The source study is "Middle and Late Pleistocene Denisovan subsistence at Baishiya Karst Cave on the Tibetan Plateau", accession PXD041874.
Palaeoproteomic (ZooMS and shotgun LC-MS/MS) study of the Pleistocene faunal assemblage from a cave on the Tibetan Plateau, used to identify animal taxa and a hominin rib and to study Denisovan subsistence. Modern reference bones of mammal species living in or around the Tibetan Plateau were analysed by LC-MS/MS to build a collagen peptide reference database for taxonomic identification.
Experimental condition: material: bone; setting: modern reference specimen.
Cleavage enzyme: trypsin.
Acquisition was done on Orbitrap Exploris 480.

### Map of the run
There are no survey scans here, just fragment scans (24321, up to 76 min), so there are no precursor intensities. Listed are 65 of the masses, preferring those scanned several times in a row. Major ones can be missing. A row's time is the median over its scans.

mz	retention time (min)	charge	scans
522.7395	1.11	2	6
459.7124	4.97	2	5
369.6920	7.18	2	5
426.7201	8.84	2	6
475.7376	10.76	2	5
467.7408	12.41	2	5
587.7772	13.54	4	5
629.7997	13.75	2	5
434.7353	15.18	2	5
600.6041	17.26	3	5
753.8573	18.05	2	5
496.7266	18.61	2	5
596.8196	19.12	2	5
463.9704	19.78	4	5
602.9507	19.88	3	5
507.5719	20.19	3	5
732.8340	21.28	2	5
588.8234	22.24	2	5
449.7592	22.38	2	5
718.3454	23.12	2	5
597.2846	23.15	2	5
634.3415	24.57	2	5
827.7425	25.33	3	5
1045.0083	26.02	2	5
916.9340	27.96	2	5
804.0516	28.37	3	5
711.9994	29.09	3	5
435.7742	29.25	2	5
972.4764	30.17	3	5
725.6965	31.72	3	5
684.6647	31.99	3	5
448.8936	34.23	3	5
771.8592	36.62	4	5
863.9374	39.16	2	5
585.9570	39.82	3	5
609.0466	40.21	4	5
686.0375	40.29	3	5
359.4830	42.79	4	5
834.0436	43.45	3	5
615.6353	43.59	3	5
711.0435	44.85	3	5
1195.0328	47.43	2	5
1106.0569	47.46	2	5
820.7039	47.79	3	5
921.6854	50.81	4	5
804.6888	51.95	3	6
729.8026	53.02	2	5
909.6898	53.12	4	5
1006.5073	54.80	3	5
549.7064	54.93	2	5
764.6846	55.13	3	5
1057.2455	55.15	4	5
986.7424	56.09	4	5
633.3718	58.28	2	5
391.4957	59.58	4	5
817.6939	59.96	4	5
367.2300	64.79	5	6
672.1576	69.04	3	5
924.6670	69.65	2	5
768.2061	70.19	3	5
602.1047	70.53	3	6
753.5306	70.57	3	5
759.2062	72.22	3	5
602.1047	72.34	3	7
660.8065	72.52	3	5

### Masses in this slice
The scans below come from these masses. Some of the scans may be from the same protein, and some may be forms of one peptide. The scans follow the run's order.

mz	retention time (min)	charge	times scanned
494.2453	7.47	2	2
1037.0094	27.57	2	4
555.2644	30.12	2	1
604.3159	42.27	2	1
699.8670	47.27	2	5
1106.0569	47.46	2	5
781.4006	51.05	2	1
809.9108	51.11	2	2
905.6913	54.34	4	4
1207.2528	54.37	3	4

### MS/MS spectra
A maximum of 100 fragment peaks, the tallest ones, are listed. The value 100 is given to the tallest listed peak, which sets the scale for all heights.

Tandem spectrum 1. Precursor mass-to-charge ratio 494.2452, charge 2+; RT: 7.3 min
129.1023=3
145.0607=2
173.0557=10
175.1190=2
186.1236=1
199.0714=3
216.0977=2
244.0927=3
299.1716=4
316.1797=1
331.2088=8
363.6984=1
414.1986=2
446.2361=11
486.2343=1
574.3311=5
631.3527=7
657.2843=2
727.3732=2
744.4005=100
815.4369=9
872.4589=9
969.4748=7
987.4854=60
Proposed peptide: DGSPGKDGVR
Estimated confidence: high, 99%
Source protein: Collagen type I alpha 1 chain (COL1A1, A0A8C6ABQ5, Marmota marmota)
Fragment matches: precursor (987.49) | y4 (446.24) | b2 (173.06) | y9 (872.46) | y8 (815.44) | y3 (331.21) | y6 (631.35) | y5 (574.33) | b7 (657.28) | y1 (175.12) | a2 (145.06) | y6^2 (316.18)

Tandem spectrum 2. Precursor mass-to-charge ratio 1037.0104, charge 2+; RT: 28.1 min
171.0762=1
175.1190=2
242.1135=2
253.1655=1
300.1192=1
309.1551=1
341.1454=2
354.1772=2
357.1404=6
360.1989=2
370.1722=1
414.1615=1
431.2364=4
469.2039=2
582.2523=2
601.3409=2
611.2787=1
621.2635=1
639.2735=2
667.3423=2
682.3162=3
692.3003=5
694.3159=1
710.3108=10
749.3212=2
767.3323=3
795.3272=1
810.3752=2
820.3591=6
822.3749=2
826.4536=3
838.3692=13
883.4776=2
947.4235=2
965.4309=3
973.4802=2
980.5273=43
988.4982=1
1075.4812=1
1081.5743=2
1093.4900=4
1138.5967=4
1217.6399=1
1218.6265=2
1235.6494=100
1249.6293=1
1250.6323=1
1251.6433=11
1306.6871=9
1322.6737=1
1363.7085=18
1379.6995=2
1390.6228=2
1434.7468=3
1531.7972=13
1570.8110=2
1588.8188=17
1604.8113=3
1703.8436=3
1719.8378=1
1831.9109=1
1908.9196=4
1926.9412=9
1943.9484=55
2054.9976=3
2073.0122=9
Proposed peptide: GSPGADGPAGAPGTPGPQGIAGQR
Estimated confidence: high, 99%
Source protein: Collagen type I alpha 1 chain (COL1A1, A0A8C6ABQ5, Marmota marmota)
Fragment matches: y13 (1235.65) | y10 (980.53) | y15 (1363.71) | y18 (1588.82) | y17 (1531.80) | b11 (838.37) | b9 (710.31) | precursor (2073.01) | y14 (1306.69) | b11-H2O (820.36) | b9-H2O (692.30) | b14 (1093.49) | y4 (431.24) | y12 (1138.60) | b10 (767.33) | y8 (826.45) | y19 (1703.84) | y16 (1434.75) | a9 (682.32) | y11 (1081.57) | y3 (360.20) | a11 (810.38) | y13-NH3 (1218.63) | y6 (601.34) | internal-PGAD (341.15) | y9 (883.48) | y1 (175.12) | b10-H2O (749.32) | y18-H2O (1570.81) | b8 (639.27) | b3 (242.11) | y13-H2O (1217.64) | b14-H2O (1075.48) | y21 (1831.91) | b5 (370.17) | b8-H2O (621.26) | a8 (611.28)

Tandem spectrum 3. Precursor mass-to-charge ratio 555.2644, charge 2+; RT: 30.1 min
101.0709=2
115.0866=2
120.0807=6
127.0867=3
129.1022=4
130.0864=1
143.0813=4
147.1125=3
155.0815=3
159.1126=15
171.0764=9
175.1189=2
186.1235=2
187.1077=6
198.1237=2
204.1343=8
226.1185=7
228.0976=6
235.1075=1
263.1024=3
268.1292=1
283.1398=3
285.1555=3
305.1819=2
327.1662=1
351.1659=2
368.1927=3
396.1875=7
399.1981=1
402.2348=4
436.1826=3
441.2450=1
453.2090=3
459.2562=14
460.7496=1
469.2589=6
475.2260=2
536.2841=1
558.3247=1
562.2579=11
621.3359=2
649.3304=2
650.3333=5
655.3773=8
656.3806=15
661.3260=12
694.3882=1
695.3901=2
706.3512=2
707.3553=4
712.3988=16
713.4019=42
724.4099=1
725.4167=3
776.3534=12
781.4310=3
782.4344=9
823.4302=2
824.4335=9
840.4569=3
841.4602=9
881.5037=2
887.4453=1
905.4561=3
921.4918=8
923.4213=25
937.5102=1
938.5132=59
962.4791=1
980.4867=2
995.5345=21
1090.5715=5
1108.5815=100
Proposed peptide: SVFDVSNADR
Estimated confidence: high, 99%
Source protein: Creatine kinase M-type (CKM, A0A8C6CRC9, Moschus moschiferus)
Fragment matches: y8 (923.42) | a2 (159.11) | y7 (776.35) | y6 (661.33) | y5 (562.26) | imm(F) (120.08) | b2 (187.11) | y8-H2O^2 (453.21) | y1 (175.12) | y4 (475.23)

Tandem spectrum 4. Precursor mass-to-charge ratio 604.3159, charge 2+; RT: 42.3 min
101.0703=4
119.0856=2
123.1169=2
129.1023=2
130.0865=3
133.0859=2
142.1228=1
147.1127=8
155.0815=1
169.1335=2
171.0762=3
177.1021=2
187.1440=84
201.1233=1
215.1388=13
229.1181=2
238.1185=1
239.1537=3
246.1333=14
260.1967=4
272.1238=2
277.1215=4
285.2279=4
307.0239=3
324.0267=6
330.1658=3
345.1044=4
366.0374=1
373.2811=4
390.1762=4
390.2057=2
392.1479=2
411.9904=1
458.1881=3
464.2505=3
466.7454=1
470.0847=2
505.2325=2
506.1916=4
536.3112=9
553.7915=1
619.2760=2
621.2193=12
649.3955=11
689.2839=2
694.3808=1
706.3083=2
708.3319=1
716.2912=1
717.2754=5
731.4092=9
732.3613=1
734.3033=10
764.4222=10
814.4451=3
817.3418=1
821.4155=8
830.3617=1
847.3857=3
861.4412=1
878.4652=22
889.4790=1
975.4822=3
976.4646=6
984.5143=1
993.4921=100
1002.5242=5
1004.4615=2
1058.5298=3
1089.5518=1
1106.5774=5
Proposed peptide: TLDNDIM[Dioxidation]LIK
Estimated confidence: fairly high, 90%
Source protein: Trypsin (P00761, Sus scrofa), a common contaminant
Fragment matches: y8 (993.49) | a2 (187.14) | y7 (878.47) | b2 (215.14) | y5 (649.40) | y6 (764.42) | y4 (536.31) | y1 (147.11) | y8-NH3 (976.46) | y9 (1106.58) | internal-NDIM[Dioxidation] (506.19) | internal-DND (345.10) | y3 (373.28) | internal-IM[Dioxidation] (277.12) | y2 (260.20) | internal-LDND (458.19) | y8-H2O (975.48) | b3 (330.17) | y1-NH3 (130.09) | internal-LD (229.12) | internal-DIM[Dioxidation] (392.15) | y1-H2O (129.10) | internal-DIM[Dioxidation]L (505.23) | internal-IM[Dioxidation]L (390.21) | internal-LD-CO (201.12) | y9-NH3 (1089.55) | b7-H2O (817.34) | y7-NH3 (861.44) | y9^2 (553.79)

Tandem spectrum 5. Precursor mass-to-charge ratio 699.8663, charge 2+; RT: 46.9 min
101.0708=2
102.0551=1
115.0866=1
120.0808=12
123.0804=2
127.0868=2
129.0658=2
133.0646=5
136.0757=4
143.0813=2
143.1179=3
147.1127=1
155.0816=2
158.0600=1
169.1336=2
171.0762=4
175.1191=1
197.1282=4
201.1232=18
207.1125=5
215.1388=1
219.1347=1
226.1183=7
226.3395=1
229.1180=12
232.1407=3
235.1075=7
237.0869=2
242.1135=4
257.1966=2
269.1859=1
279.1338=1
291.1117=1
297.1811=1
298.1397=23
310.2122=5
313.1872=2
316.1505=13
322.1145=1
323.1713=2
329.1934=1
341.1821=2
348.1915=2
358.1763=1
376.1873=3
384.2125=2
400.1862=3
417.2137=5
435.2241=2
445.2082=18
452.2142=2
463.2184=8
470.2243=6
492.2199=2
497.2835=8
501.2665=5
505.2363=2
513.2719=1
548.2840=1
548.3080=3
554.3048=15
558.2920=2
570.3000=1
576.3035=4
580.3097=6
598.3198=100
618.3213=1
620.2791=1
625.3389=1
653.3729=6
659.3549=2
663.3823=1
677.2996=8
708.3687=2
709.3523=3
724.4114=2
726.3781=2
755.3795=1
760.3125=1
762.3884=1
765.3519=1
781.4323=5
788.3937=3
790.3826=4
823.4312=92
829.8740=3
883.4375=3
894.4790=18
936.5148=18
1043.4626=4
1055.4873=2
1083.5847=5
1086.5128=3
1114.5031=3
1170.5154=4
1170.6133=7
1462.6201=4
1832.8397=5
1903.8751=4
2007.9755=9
Proposed peptide: DLSFLPQPPQEK
Estimated confidence: high, 99%
Source protein: Collagen type I alpha 1 chain (COL1A1, A0A8C6G482, Moschus moschiferus)
Fragment matches: y5 (598.32) | y7 (823.43) | b3-H2O (298.14) | a2 (201.12) | b4-H2O (445.21) | y8 (936.51) | b3 (316.15) | imm(F) (120.08) | b2 (229.12) | b4 (463.22) | internal-PQ (226.12) | y10 (1170.61) | internal-SF (235.11) | y5-H2O (580.31) | y9 (1083.58) | y4 (501.27) | internal-SF-CO (207.11) | b5 (576.30) | y6-NH3 (709.35) | a5 (548.31) | internal-PQP (323.17) | internal-PPQE (452.21) | imm(Q) (101.07) | y6 (726.38) | b5-H2O (558.29) | a4 (435.22) | y6-H2O (708.37) | internal-LSF (348.19) | y1 (147.11) | imm(E) (102.06) | internal-PQPPQ (548.28)

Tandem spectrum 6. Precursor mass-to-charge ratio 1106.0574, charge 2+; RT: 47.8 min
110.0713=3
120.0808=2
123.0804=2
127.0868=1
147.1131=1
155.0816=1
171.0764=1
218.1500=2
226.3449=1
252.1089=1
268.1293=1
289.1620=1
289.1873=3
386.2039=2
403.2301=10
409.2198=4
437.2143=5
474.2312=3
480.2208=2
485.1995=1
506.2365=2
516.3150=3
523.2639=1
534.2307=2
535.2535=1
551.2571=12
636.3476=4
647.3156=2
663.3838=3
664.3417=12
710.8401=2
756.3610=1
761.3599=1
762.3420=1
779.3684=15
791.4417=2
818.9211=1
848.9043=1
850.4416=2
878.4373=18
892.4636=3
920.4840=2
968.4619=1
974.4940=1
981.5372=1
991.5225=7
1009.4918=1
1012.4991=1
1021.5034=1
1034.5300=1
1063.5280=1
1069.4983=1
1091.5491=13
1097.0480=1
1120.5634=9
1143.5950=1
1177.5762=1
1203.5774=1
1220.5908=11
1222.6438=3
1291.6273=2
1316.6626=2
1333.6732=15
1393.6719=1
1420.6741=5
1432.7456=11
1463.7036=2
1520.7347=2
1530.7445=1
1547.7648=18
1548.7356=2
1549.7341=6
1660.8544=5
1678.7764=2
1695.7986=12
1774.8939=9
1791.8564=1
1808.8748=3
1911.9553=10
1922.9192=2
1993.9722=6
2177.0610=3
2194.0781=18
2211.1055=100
Proposed peptide: LGEHNIDVLEGNEQFINAAK
Estimated confidence: high, 99%
Source protein: Trypsin (P00761, Sus scrofa), a common contaminant
Fragment matches: precursor (2211.11) | b8 (878.44) | y14 (1547.76) | y12 (1333.67) | b7 (779.37) | y10 (1091.55) | b15 (1695.80) | b5 (551.26) | b6 (664.34) | y13 (1432.75) | y11 (1220.59) | y17 (1911.96) | y4 (403.23) | y16 (1774.89) | b10 (1120.56) | b9 (991.52) | b18 (1993.97) | b4 (437.21) | b13 (1420.67) | y15 (1660.85) | a6 (636.35) | a4 (409.22) | b16 (1808.87) | y5 (516.32) | y3 (289.19) | imm(H) (110.07) | y6 (663.38) | b14 (1548.74) | b12 (1291.63) | b17 (1922.92) | b5-NH3 (534.23) | y2 (218.15) | a8 (850.44) | b15-NH3 (1678.78) | y7 (791.44) | b6-NH3 (647.32) | y4-NH3 (386.20) | imm(F) (120.08) | b13^2 (710.84) | internal-HNID (480.22) | a14 (1520.73) | y8 (920.48) | internal-HN (252.11) | b16-NH3 (1791.86) | precursor-H2O^2 (1097.05) | y1 (147.11) | y9 (1034.53) | b7-H2O (761.36) | b11 (1177.58) | b9-NH3 (974.49) | y18-NH3^2 (1012.50) | b7-NH3 (762.34) | a5 (523.26)

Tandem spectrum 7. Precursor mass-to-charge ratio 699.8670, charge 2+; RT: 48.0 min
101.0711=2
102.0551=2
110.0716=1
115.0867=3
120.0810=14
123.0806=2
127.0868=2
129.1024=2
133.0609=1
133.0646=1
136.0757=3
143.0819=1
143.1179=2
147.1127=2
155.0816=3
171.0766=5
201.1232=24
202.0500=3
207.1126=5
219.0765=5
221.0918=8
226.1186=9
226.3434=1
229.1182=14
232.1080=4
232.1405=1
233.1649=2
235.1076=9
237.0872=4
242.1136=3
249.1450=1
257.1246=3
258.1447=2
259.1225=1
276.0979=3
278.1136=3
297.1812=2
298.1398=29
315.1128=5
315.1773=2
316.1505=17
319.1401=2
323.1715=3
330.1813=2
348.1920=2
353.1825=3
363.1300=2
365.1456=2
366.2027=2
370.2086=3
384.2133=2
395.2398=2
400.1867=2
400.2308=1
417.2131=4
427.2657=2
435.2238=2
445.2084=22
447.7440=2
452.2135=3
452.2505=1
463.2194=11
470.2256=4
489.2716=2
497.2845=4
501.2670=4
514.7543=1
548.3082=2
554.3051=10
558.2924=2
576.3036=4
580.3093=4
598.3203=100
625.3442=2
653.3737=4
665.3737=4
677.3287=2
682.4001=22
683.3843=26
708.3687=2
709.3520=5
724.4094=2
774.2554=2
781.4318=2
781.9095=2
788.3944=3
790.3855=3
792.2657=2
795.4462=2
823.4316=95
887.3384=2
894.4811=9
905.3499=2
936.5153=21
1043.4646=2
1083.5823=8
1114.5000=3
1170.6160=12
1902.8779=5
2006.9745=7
Same precursor as scan 5. Shared peaks include scan 5's b5, y1, y4, y5, y7, y8, y9 and y10.
Proposed peptide: DLSFLPQPPQEK
Estimated confidence: high, 99%
Source protein: Collagen type I alpha 1 chain (COL1A1, A0A8C6G482, Moschus moschiferus)
Fragment matches: y5 (598.32) | y7 (823.43) | b3-H2O (298.14) | a2 (201.12) | b4-H2O (445.21) | y8 (936.52) | b3 (316.15) | b2 (229.12) | imm(F) (120.08) | y10 (1170.62) | b4 (463.22) | internal-SF (235.11) | internal-PQ (226.12) | y9 (1083.58) | internal-SF-CO (207.11) | y6-NH3 (709.35) | y4 (501.27) | b5 (576.30) | y5-H2O (580.31) | internal-PPQE (452.21) | internal-PQP (323.17) | a4 (435.22) | internal-LSF (348.19) | y1 (147.11) | a5 (548.31) | y1-H2O (129.10) | imm(Q) (101.07) | b5-H2O (558.29) | y2-H2O (258.14) | y6-H2O (708.37) | imm(E) (102.06) | internal-LSF-H2O (330.18) | internal-PQPPQE (677.33)

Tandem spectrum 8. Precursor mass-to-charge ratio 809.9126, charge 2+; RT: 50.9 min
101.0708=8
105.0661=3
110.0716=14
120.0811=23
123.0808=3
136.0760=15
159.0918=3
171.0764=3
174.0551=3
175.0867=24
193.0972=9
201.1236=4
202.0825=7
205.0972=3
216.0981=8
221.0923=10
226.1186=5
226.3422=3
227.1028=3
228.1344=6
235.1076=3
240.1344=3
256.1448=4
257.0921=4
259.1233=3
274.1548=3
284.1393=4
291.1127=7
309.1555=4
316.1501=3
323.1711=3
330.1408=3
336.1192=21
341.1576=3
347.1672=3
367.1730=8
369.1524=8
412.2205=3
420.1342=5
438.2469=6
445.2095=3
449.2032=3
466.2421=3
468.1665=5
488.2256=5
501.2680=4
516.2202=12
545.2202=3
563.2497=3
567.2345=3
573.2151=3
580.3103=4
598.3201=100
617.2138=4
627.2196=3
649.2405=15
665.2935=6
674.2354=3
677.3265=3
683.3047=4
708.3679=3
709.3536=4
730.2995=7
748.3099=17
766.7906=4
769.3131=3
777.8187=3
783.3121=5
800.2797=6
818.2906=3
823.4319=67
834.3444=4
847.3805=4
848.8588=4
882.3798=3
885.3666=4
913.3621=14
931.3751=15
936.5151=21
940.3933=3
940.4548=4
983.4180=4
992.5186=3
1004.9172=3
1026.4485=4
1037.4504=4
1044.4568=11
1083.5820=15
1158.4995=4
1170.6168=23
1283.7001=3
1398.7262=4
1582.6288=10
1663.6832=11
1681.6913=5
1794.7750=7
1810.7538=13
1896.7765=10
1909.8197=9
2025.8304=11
Relative to scan 7, this peptide measures about 220.09 Da heavier. Shared peaks include scan 7's y4, y5, y7, y8, y9 and y10. Moved by the same mass: scan 7's b2 to 449.20 (b4 here), b4 to 683.30 (b6 here).
Proposed peptide: GYDLSFLPQPPQEK
Estimated confidence: high, 99%
Source protein: Collagen type I alpha 1 chain (COL1A1, A0A8C6G482, Moschus moschiferus)
Fragment matches: y5 (598.32) | y7 (823.43) | imm(F) (120.08) | y10 (1170.62) | y8 (936.52) | b3 (336.12) | y9 (1083.58) | imm(Y) (136.08) | b2 (221.09) | a2 (193.10) | imm(Q) (101.07) | b6-H2O (665.29) | internal-PQ (226.12) | y5-H2O (580.31) | internal-LS (201.12) | y4 (501.27) | b6 (683.30) | y6-NH3 (709.35) | y12 (1398.73) | internal-DLS (316.15) | y7^2 (412.22) | internal-SF (235.11) | internal-PQPPQE (677.33) | y6-H2O (708.37) | y11 (1283.70) | internal-PQP (323.17) | b4 (449.20)

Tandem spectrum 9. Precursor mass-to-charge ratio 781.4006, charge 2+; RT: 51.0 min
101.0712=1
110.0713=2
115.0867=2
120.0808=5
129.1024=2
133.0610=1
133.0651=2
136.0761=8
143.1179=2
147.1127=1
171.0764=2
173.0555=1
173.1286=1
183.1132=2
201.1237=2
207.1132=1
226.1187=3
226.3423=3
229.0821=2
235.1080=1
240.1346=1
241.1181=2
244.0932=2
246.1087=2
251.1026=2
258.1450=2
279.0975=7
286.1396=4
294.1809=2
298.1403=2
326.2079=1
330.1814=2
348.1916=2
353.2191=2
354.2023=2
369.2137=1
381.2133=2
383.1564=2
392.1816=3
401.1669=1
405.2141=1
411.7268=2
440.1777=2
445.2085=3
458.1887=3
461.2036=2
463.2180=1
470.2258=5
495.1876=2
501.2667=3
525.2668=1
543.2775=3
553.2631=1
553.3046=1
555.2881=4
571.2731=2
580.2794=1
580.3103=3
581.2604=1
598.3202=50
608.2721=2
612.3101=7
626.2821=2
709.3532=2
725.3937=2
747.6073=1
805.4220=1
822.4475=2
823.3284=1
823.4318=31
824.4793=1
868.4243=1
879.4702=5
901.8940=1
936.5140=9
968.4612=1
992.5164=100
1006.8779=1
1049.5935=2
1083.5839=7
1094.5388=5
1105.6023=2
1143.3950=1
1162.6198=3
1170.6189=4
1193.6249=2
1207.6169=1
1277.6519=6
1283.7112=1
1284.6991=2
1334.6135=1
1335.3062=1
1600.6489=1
Relative to scan 8, this peptide measures about 57.02 Da lighter. Shared peaks include scan 8's y4, y5, y7, y8, y9, y10 and y11. Shifted by that mass: that scan's b3 to 279.10 (b2 here), b4 to 392.18 (b3 here), b6 to 626.28 (b5 here).
Proposed peptide: YDLSFLPQPPQEK
Estimated confidence: high, 99%
Source protein: Collagen type I alpha 1 chain (COL1A1, A0A8C6G482, Moschus moschiferus)
Fragment matches: y5 (598.32) | y7 (823.43) | y8 (936.51) | imm(Y) (136.08) | b2 (279.10) | y9 (1083.58) | imm(F) (120.08) | y10 (1170.62) | b3 (392.18) | y4 (501.27) | y5-H2O (580.31) | b4-H2O (461.20) | a2 (251.10) | internal-LSF (348.19) | internal-LSF-H2O (330.18) | b5-H2O (608.27) | b5 (626.28) | y6-NH3 (709.35) | y2-H2O (258.15) | y1-H2O (129.10) | imm(Q) (101.07) | y7-H2O (805.42) | y11 (1283.71) | y1 (147.11) | internal-DLSF (463.22)

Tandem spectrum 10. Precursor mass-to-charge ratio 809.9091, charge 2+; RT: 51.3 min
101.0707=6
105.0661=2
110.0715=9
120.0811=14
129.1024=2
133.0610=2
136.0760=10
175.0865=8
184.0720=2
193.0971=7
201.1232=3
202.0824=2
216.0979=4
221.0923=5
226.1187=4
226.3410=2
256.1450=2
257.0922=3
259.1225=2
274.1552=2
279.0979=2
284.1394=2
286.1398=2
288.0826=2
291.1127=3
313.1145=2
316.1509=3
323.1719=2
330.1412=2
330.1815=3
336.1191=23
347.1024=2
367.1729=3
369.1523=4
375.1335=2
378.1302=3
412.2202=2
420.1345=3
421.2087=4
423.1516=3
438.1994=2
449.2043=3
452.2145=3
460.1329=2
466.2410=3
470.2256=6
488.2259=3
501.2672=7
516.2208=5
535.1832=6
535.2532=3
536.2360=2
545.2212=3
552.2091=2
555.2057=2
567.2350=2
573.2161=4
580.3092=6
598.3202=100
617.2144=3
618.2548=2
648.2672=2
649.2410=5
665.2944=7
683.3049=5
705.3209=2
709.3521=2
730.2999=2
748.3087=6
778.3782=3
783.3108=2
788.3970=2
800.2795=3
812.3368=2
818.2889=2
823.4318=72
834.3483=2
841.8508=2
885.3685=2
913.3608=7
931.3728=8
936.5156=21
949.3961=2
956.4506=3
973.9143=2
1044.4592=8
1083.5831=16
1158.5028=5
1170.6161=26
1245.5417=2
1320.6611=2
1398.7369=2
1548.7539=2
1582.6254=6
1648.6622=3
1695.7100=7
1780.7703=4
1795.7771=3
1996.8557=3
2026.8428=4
Same precursor as scan 8 and at about the same time. Shared peaks include that scan's y4, y5, y7, y7^2, y8, y9, y10 and y12.
Proposed peptide: GYDLSFLPQPPQEK
Estimated confidence: high, 99%
Source protein: Collagen type I alpha 1 chain (COL1A1, A0A8C6G482, Moschus moschiferus)
Fragment matches: y5 (598.32) | y7 (823.43) | y10 (1170.62) | b3 (336.12) | y8 (936.52) | y9 (1083.58) | imm(F) (120.08) | imm(Y) (136.08) | a2 (193.10) | b6-H2O (665.29) | y4 (501.27) | imm(Q) (101.07) | y5-H2O (580.31) | b6 (683.30) | b2 (221.09) | a4 (421.21) | internal-PQ (226.12) | internal-DLS (316.15) | b7-H2O (778.38) | internal-LS (201.12) | b4 (449.20) | internal-PPQE (452.21) | internal-YD (279.10) | b5 (536.24) | y6-NH3 (709.35) | y1-H2O (129.10) | y12 (1398.74) | y7^2 (412.22) | internal-PQP (323.17)

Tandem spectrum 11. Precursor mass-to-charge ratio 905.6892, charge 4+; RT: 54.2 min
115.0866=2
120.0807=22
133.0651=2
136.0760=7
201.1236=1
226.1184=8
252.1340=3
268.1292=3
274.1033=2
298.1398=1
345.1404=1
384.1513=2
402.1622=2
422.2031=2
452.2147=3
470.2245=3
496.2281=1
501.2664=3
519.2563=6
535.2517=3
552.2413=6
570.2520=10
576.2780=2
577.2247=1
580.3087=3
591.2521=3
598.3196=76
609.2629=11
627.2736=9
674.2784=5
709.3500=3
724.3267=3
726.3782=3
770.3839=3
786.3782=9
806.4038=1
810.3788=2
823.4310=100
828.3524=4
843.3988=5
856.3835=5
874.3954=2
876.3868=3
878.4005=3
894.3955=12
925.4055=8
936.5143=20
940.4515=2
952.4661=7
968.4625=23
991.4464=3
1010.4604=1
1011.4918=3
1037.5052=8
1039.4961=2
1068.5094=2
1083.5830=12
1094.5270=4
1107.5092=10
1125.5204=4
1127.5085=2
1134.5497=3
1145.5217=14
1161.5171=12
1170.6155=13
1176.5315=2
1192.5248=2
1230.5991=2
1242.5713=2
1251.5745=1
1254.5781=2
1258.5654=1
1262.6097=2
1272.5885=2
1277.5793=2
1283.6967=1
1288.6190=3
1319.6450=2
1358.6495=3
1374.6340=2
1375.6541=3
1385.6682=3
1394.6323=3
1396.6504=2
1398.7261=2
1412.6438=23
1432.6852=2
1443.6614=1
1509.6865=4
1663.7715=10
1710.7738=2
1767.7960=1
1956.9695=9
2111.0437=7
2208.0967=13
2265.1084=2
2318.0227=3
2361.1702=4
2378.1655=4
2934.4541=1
Relative to scan 8, this peptide measures about 2000.92 Da heavier. The peaks in common include that scan's y4, y5, y7, y8, y9, y10, y11 and y12.
Proposed peptide: TGDAGPAGPP[Oxidation]GPPGPP[Oxidation]GPPGPPSGGYDLSFLPQPPQEK
Estimated confidence: medium, 65%
Source protein: Collagen type I alpha 1 chain (COL1A1, A0A8C6G482, Moschus moschiferus), if the peptide is right
Fragment matches: y7 (823.43) | y5 (598.32) | b17 (1412.64) | imm(F) (120.08) | y8 (936.51) | b14 (1145.52) | y21 (2208.10) | y10 (1170.62) | b11 (894.40) | y9 (1083.58) | b8-H2O (609.26) | b20 (1663.77) | b7 (570.25) | b8 (627.27) | y18 (1956.97) | internal-PQ (226.12) | y20 (2111.04) | imm(Y) (136.08) | b7-H2O (552.24) | internal-PP[Oxidation]GPPG (519.26) | b18 (1509.69) | y23 (2378.17) | y4 (501.27) | b12 (991.45) | y5-H2O (580.31) | b17-H2O (1394.63) | b9 (724.33) | internal-GPP[Oxidation] (268.13) | internal-PPQE (452.21) | b11-H2O (876.39) | internal-GPP (252.13) | y6 (726.38) | y6-NH3 (709.35) | b5 (402.16) | internal-P[Oxidation]GPPG (422.20) | b5-H2O (384.15) | b15 (1242.57) | b14-H2O (1127.51) | y22 (2265.11) | b3 (274.10) | y12 (1398.73) | y11 (1283.70) | internal-LS (201.12) | b4 (345.14) | internal-PSGGYD (577.22) | y7-NH3 (806.40)

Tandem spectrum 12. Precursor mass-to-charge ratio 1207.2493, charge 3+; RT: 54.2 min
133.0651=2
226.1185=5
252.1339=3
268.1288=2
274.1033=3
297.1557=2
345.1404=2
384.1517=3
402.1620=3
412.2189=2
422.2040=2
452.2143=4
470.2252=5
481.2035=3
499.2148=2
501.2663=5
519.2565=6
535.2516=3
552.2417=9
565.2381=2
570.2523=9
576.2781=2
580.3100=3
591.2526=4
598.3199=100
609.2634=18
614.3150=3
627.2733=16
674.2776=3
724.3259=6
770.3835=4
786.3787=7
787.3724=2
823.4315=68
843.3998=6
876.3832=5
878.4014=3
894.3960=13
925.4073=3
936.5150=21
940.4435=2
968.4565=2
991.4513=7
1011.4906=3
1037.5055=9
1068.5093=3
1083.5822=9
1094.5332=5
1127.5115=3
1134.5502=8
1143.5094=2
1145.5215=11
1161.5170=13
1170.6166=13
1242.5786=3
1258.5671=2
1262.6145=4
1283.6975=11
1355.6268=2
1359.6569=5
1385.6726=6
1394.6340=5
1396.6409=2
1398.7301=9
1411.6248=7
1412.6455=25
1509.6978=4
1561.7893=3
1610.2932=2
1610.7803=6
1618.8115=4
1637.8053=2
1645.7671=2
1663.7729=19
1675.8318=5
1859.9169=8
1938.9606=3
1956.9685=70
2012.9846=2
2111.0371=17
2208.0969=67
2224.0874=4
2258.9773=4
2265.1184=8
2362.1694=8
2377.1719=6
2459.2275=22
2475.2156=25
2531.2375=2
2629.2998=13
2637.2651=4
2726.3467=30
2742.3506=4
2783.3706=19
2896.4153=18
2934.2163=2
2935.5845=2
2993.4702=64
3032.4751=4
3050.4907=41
Against scan 8, the neutral mass is about 2000.92 Da heavier. The peaks in common include that scan's y5, y7, y7^2, y8, y9, y10, y11 and y12.
Proposed peptide: TGDAGPAGPP[Oxidation]GPP[Oxidation]GPPGPPGPPSGGYDLSFLPQPPQEK
Estimated confidence: low, 60%
Other contenders: TGDAGPAGPP[Oxidation]GPPGPP[Oxidation]GPPGPPSGGYDLSFLPQPPQEK - very low, 10%
The site of the modification is ambiguous.
Source protein: Collagen type I alpha 1 chain (COL1A1, A0A8C6G482, Moschus moschiferus), if the peptide is right
Fragment matches under the best match: y5 (598.32) | y18 (1956.97) | y7 (823.43) | y21 (2208.10) | y30 (2993.47) | y31 (3050.49) | y27 (2726.35) | b17 (1412.65) | y24 (2459.23) | y8 (936.52) | y28 (2783.37) | b20 (1663.77) | y29 (2896.42) | b8-H2O (609.26) | y20 (2111.04) | b8 (627.27) | y10 (1170.62) | y26 (2629.30) | b14 (1161.52) | b11 (894.40) | y11 (1283.70) | b7 (570.25) | y9 (1083.58) | b7-H2O (552.24) | y12 (1398.73) | y22 (2265.12) | y23 (2362.17) | y17 (1859.92) | b12 (991.45) | internal-PP[Oxidation]GPPG (519.26) | b9 (724.33) | y4 (501.27) | y15 (1675.83) | internal-PQ (226.12) | b17-H2O (1394.63) | b11-H2O (876.38) | y14 (1618.81) | b18 (1509.70) | internal-PPQE (452.21) | y31-H2O (3032.48) | internal-PP[Oxidation]GPP[Oxidation]G (535.25) | internal-GPP (252.13) | y5-H2O (580.31) | b6-H2O (481.20) | b3 (274.10) | y13 (1561.79) | b5 (402.16) | b5-H2O (384.15) | y18-H2O (1938.96) | b14-H2O (1143.51) | b20-H2O (1645.77) | b4 (345.14) | b6 (499.21) | internal-GPP[Oxidation] (268.13) | b15 (1258.57) | y7^2 (412.22) | b16 (1355.63) | internal-P[Oxidation]GPPG (422.20) | internal-AGPA (297.16)

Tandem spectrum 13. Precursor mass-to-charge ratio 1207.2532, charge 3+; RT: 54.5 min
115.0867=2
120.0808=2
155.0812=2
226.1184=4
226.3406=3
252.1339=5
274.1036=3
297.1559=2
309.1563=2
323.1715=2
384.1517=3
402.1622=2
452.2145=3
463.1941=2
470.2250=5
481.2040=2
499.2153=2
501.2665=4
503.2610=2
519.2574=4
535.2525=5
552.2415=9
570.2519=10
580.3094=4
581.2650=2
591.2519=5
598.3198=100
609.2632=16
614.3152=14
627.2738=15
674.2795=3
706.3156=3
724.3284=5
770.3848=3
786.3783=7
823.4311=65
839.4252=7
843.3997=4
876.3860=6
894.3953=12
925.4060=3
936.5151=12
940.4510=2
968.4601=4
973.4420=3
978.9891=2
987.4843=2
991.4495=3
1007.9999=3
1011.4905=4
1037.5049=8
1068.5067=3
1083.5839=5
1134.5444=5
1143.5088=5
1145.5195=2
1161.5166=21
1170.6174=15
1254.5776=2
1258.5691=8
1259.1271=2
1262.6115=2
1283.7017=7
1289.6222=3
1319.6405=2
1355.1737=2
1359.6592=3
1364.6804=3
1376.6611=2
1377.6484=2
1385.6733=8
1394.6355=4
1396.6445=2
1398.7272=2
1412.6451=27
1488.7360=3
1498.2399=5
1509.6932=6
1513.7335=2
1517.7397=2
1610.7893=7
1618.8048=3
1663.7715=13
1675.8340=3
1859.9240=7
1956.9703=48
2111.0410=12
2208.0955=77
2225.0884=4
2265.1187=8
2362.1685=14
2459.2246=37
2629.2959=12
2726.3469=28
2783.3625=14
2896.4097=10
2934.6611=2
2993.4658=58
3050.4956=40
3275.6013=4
Relative to scan 8, the neutral mass is about 2000.93 Da heavier. Shared peaks include that scan's y4, y5, y7, y8, y9, y10, y11 and y12.
Proposed peptide: TGDAGPAGPP[Oxidation]GPP[Oxidation]GPPGPPGPPSGGYDLSFLPQPPQEK
Estimated confidence: medium, 75%
Source protein: Collagen type I alpha 1 chain (COL1A1, A0A8C6G482, Moschus moschiferus), if the peptide is right
Fragment matches: y5 (598.32) | y21 (2208.10) | y7 (823.43) | y30 (2993.47) | y18 (1956.97) | y31 (3050.50) | y24 (2459.22) | y27 (2726.35) | b17 (1412.65) | b14 (1161.52) | b8-H2O (609.26) | y10 (1170.62) | b8 (627.27) | y28 (2783.36) | y23 (2362.17) | b20 (1663.77) | y8 (936.52) | y26 (2629.30) | y20 (2111.04) | b11 (894.40) | y29 (2896.41) | b7 (570.25) | b7-H2O (552.24) | b15 (1258.57) | y22 (2265.12) | y11 (1283.70) | y17 (1859.92) | b18 (1509.69) | b11-H2O (876.39) | b9 (724.33) | internal-PP[Oxidation]GPP[Oxidation]G (535.25) | b14-H2O (1143.51) | y9 (1083.58) | internal-GPP (252.13) | b17-H2O (1394.64) | internal-PQ (226.12) | y4 (501.27) | y34 (3275.60) | internal-PP[Oxidation]GPPG (519.26) | y5-H2O (580.31) | y14 (1618.80) | b3 (274.10) | b12 (991.45) | b5-H2O (384.15) | b9-H2O (706.32) | b12-H2O (973.44) | internal-PPQE (452.21) | y30-NH3^2 (1488.74) | y15 (1675.83) | y12 (1398.73) | b5 (402.16) | internal-PPGPPG (503.26) | y18^2 (978.99) | internal-AGPA (297.16) | imm(F) (120.08) | internal-PQP (323.17) | internal-GPPG (309.16) | b6-H2O (481.20) | internal-GP (155.08) | b6 (499.22) | y27-NH3^2 (1355.17)

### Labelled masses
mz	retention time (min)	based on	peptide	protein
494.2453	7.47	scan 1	DGSPGKDGVR	COL1A1
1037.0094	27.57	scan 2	GSPGADGPAGAPGTPGPQGIAGQR	COL1A1
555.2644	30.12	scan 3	SVFDVSNADR	CKM
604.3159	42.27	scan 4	TLDNDIM[Dioxidation]LIK	Trypsin (P00761) of Sus scrofa, a contaminant
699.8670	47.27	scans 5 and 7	DLSFLPQPPQEK	COL1A1
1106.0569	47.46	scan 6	LGEHNIDVLEGNEQFINAAK	Trypsin (P00761) of Sus scrofa, a contaminant
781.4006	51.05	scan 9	YDLSFLPQPPQEK	COL1A1
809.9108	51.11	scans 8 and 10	GYDLSFLPQPPQEK	COL1A1
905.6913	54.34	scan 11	TGDAGPAGPP[Oxidation]GPPGPP[Oxidation]GPPGPPSGGYDLSFLPQPPQEK (uncertain)	COL1A1, if the peptide is right
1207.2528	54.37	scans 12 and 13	TGDAGPAGPP[Oxidation]GPP[Oxidation]GPPGPPGPPSGGYDLSFLPQPPQEK (uncertain)	COL1A1, if the peptide is right

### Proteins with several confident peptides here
- Scans 1 and 2: 2 peptides of Collagen type I alpha 1 chain (COL1A1, A0A8C6ABQ5, Marmota marmota). These scans cover residues 744-753 and 925-948 of its 1453 residues.
- Scans 4 and 6: 2 peptides of Trypsin (P00761, Sus scrofa), a common contaminant. These scans cover residues 58-77 and 88-97 of its 231 residues.
- Scans 5, 7, 8, 9 and 10: 3 peptides of Collagen type I alpha 1 chain (COL1A1, A0A8C6G482, Moschus moschiferus). These scans cover residues 1194-1207 of its 1463 residues. Scans 11, 12 and 13 may belong here too.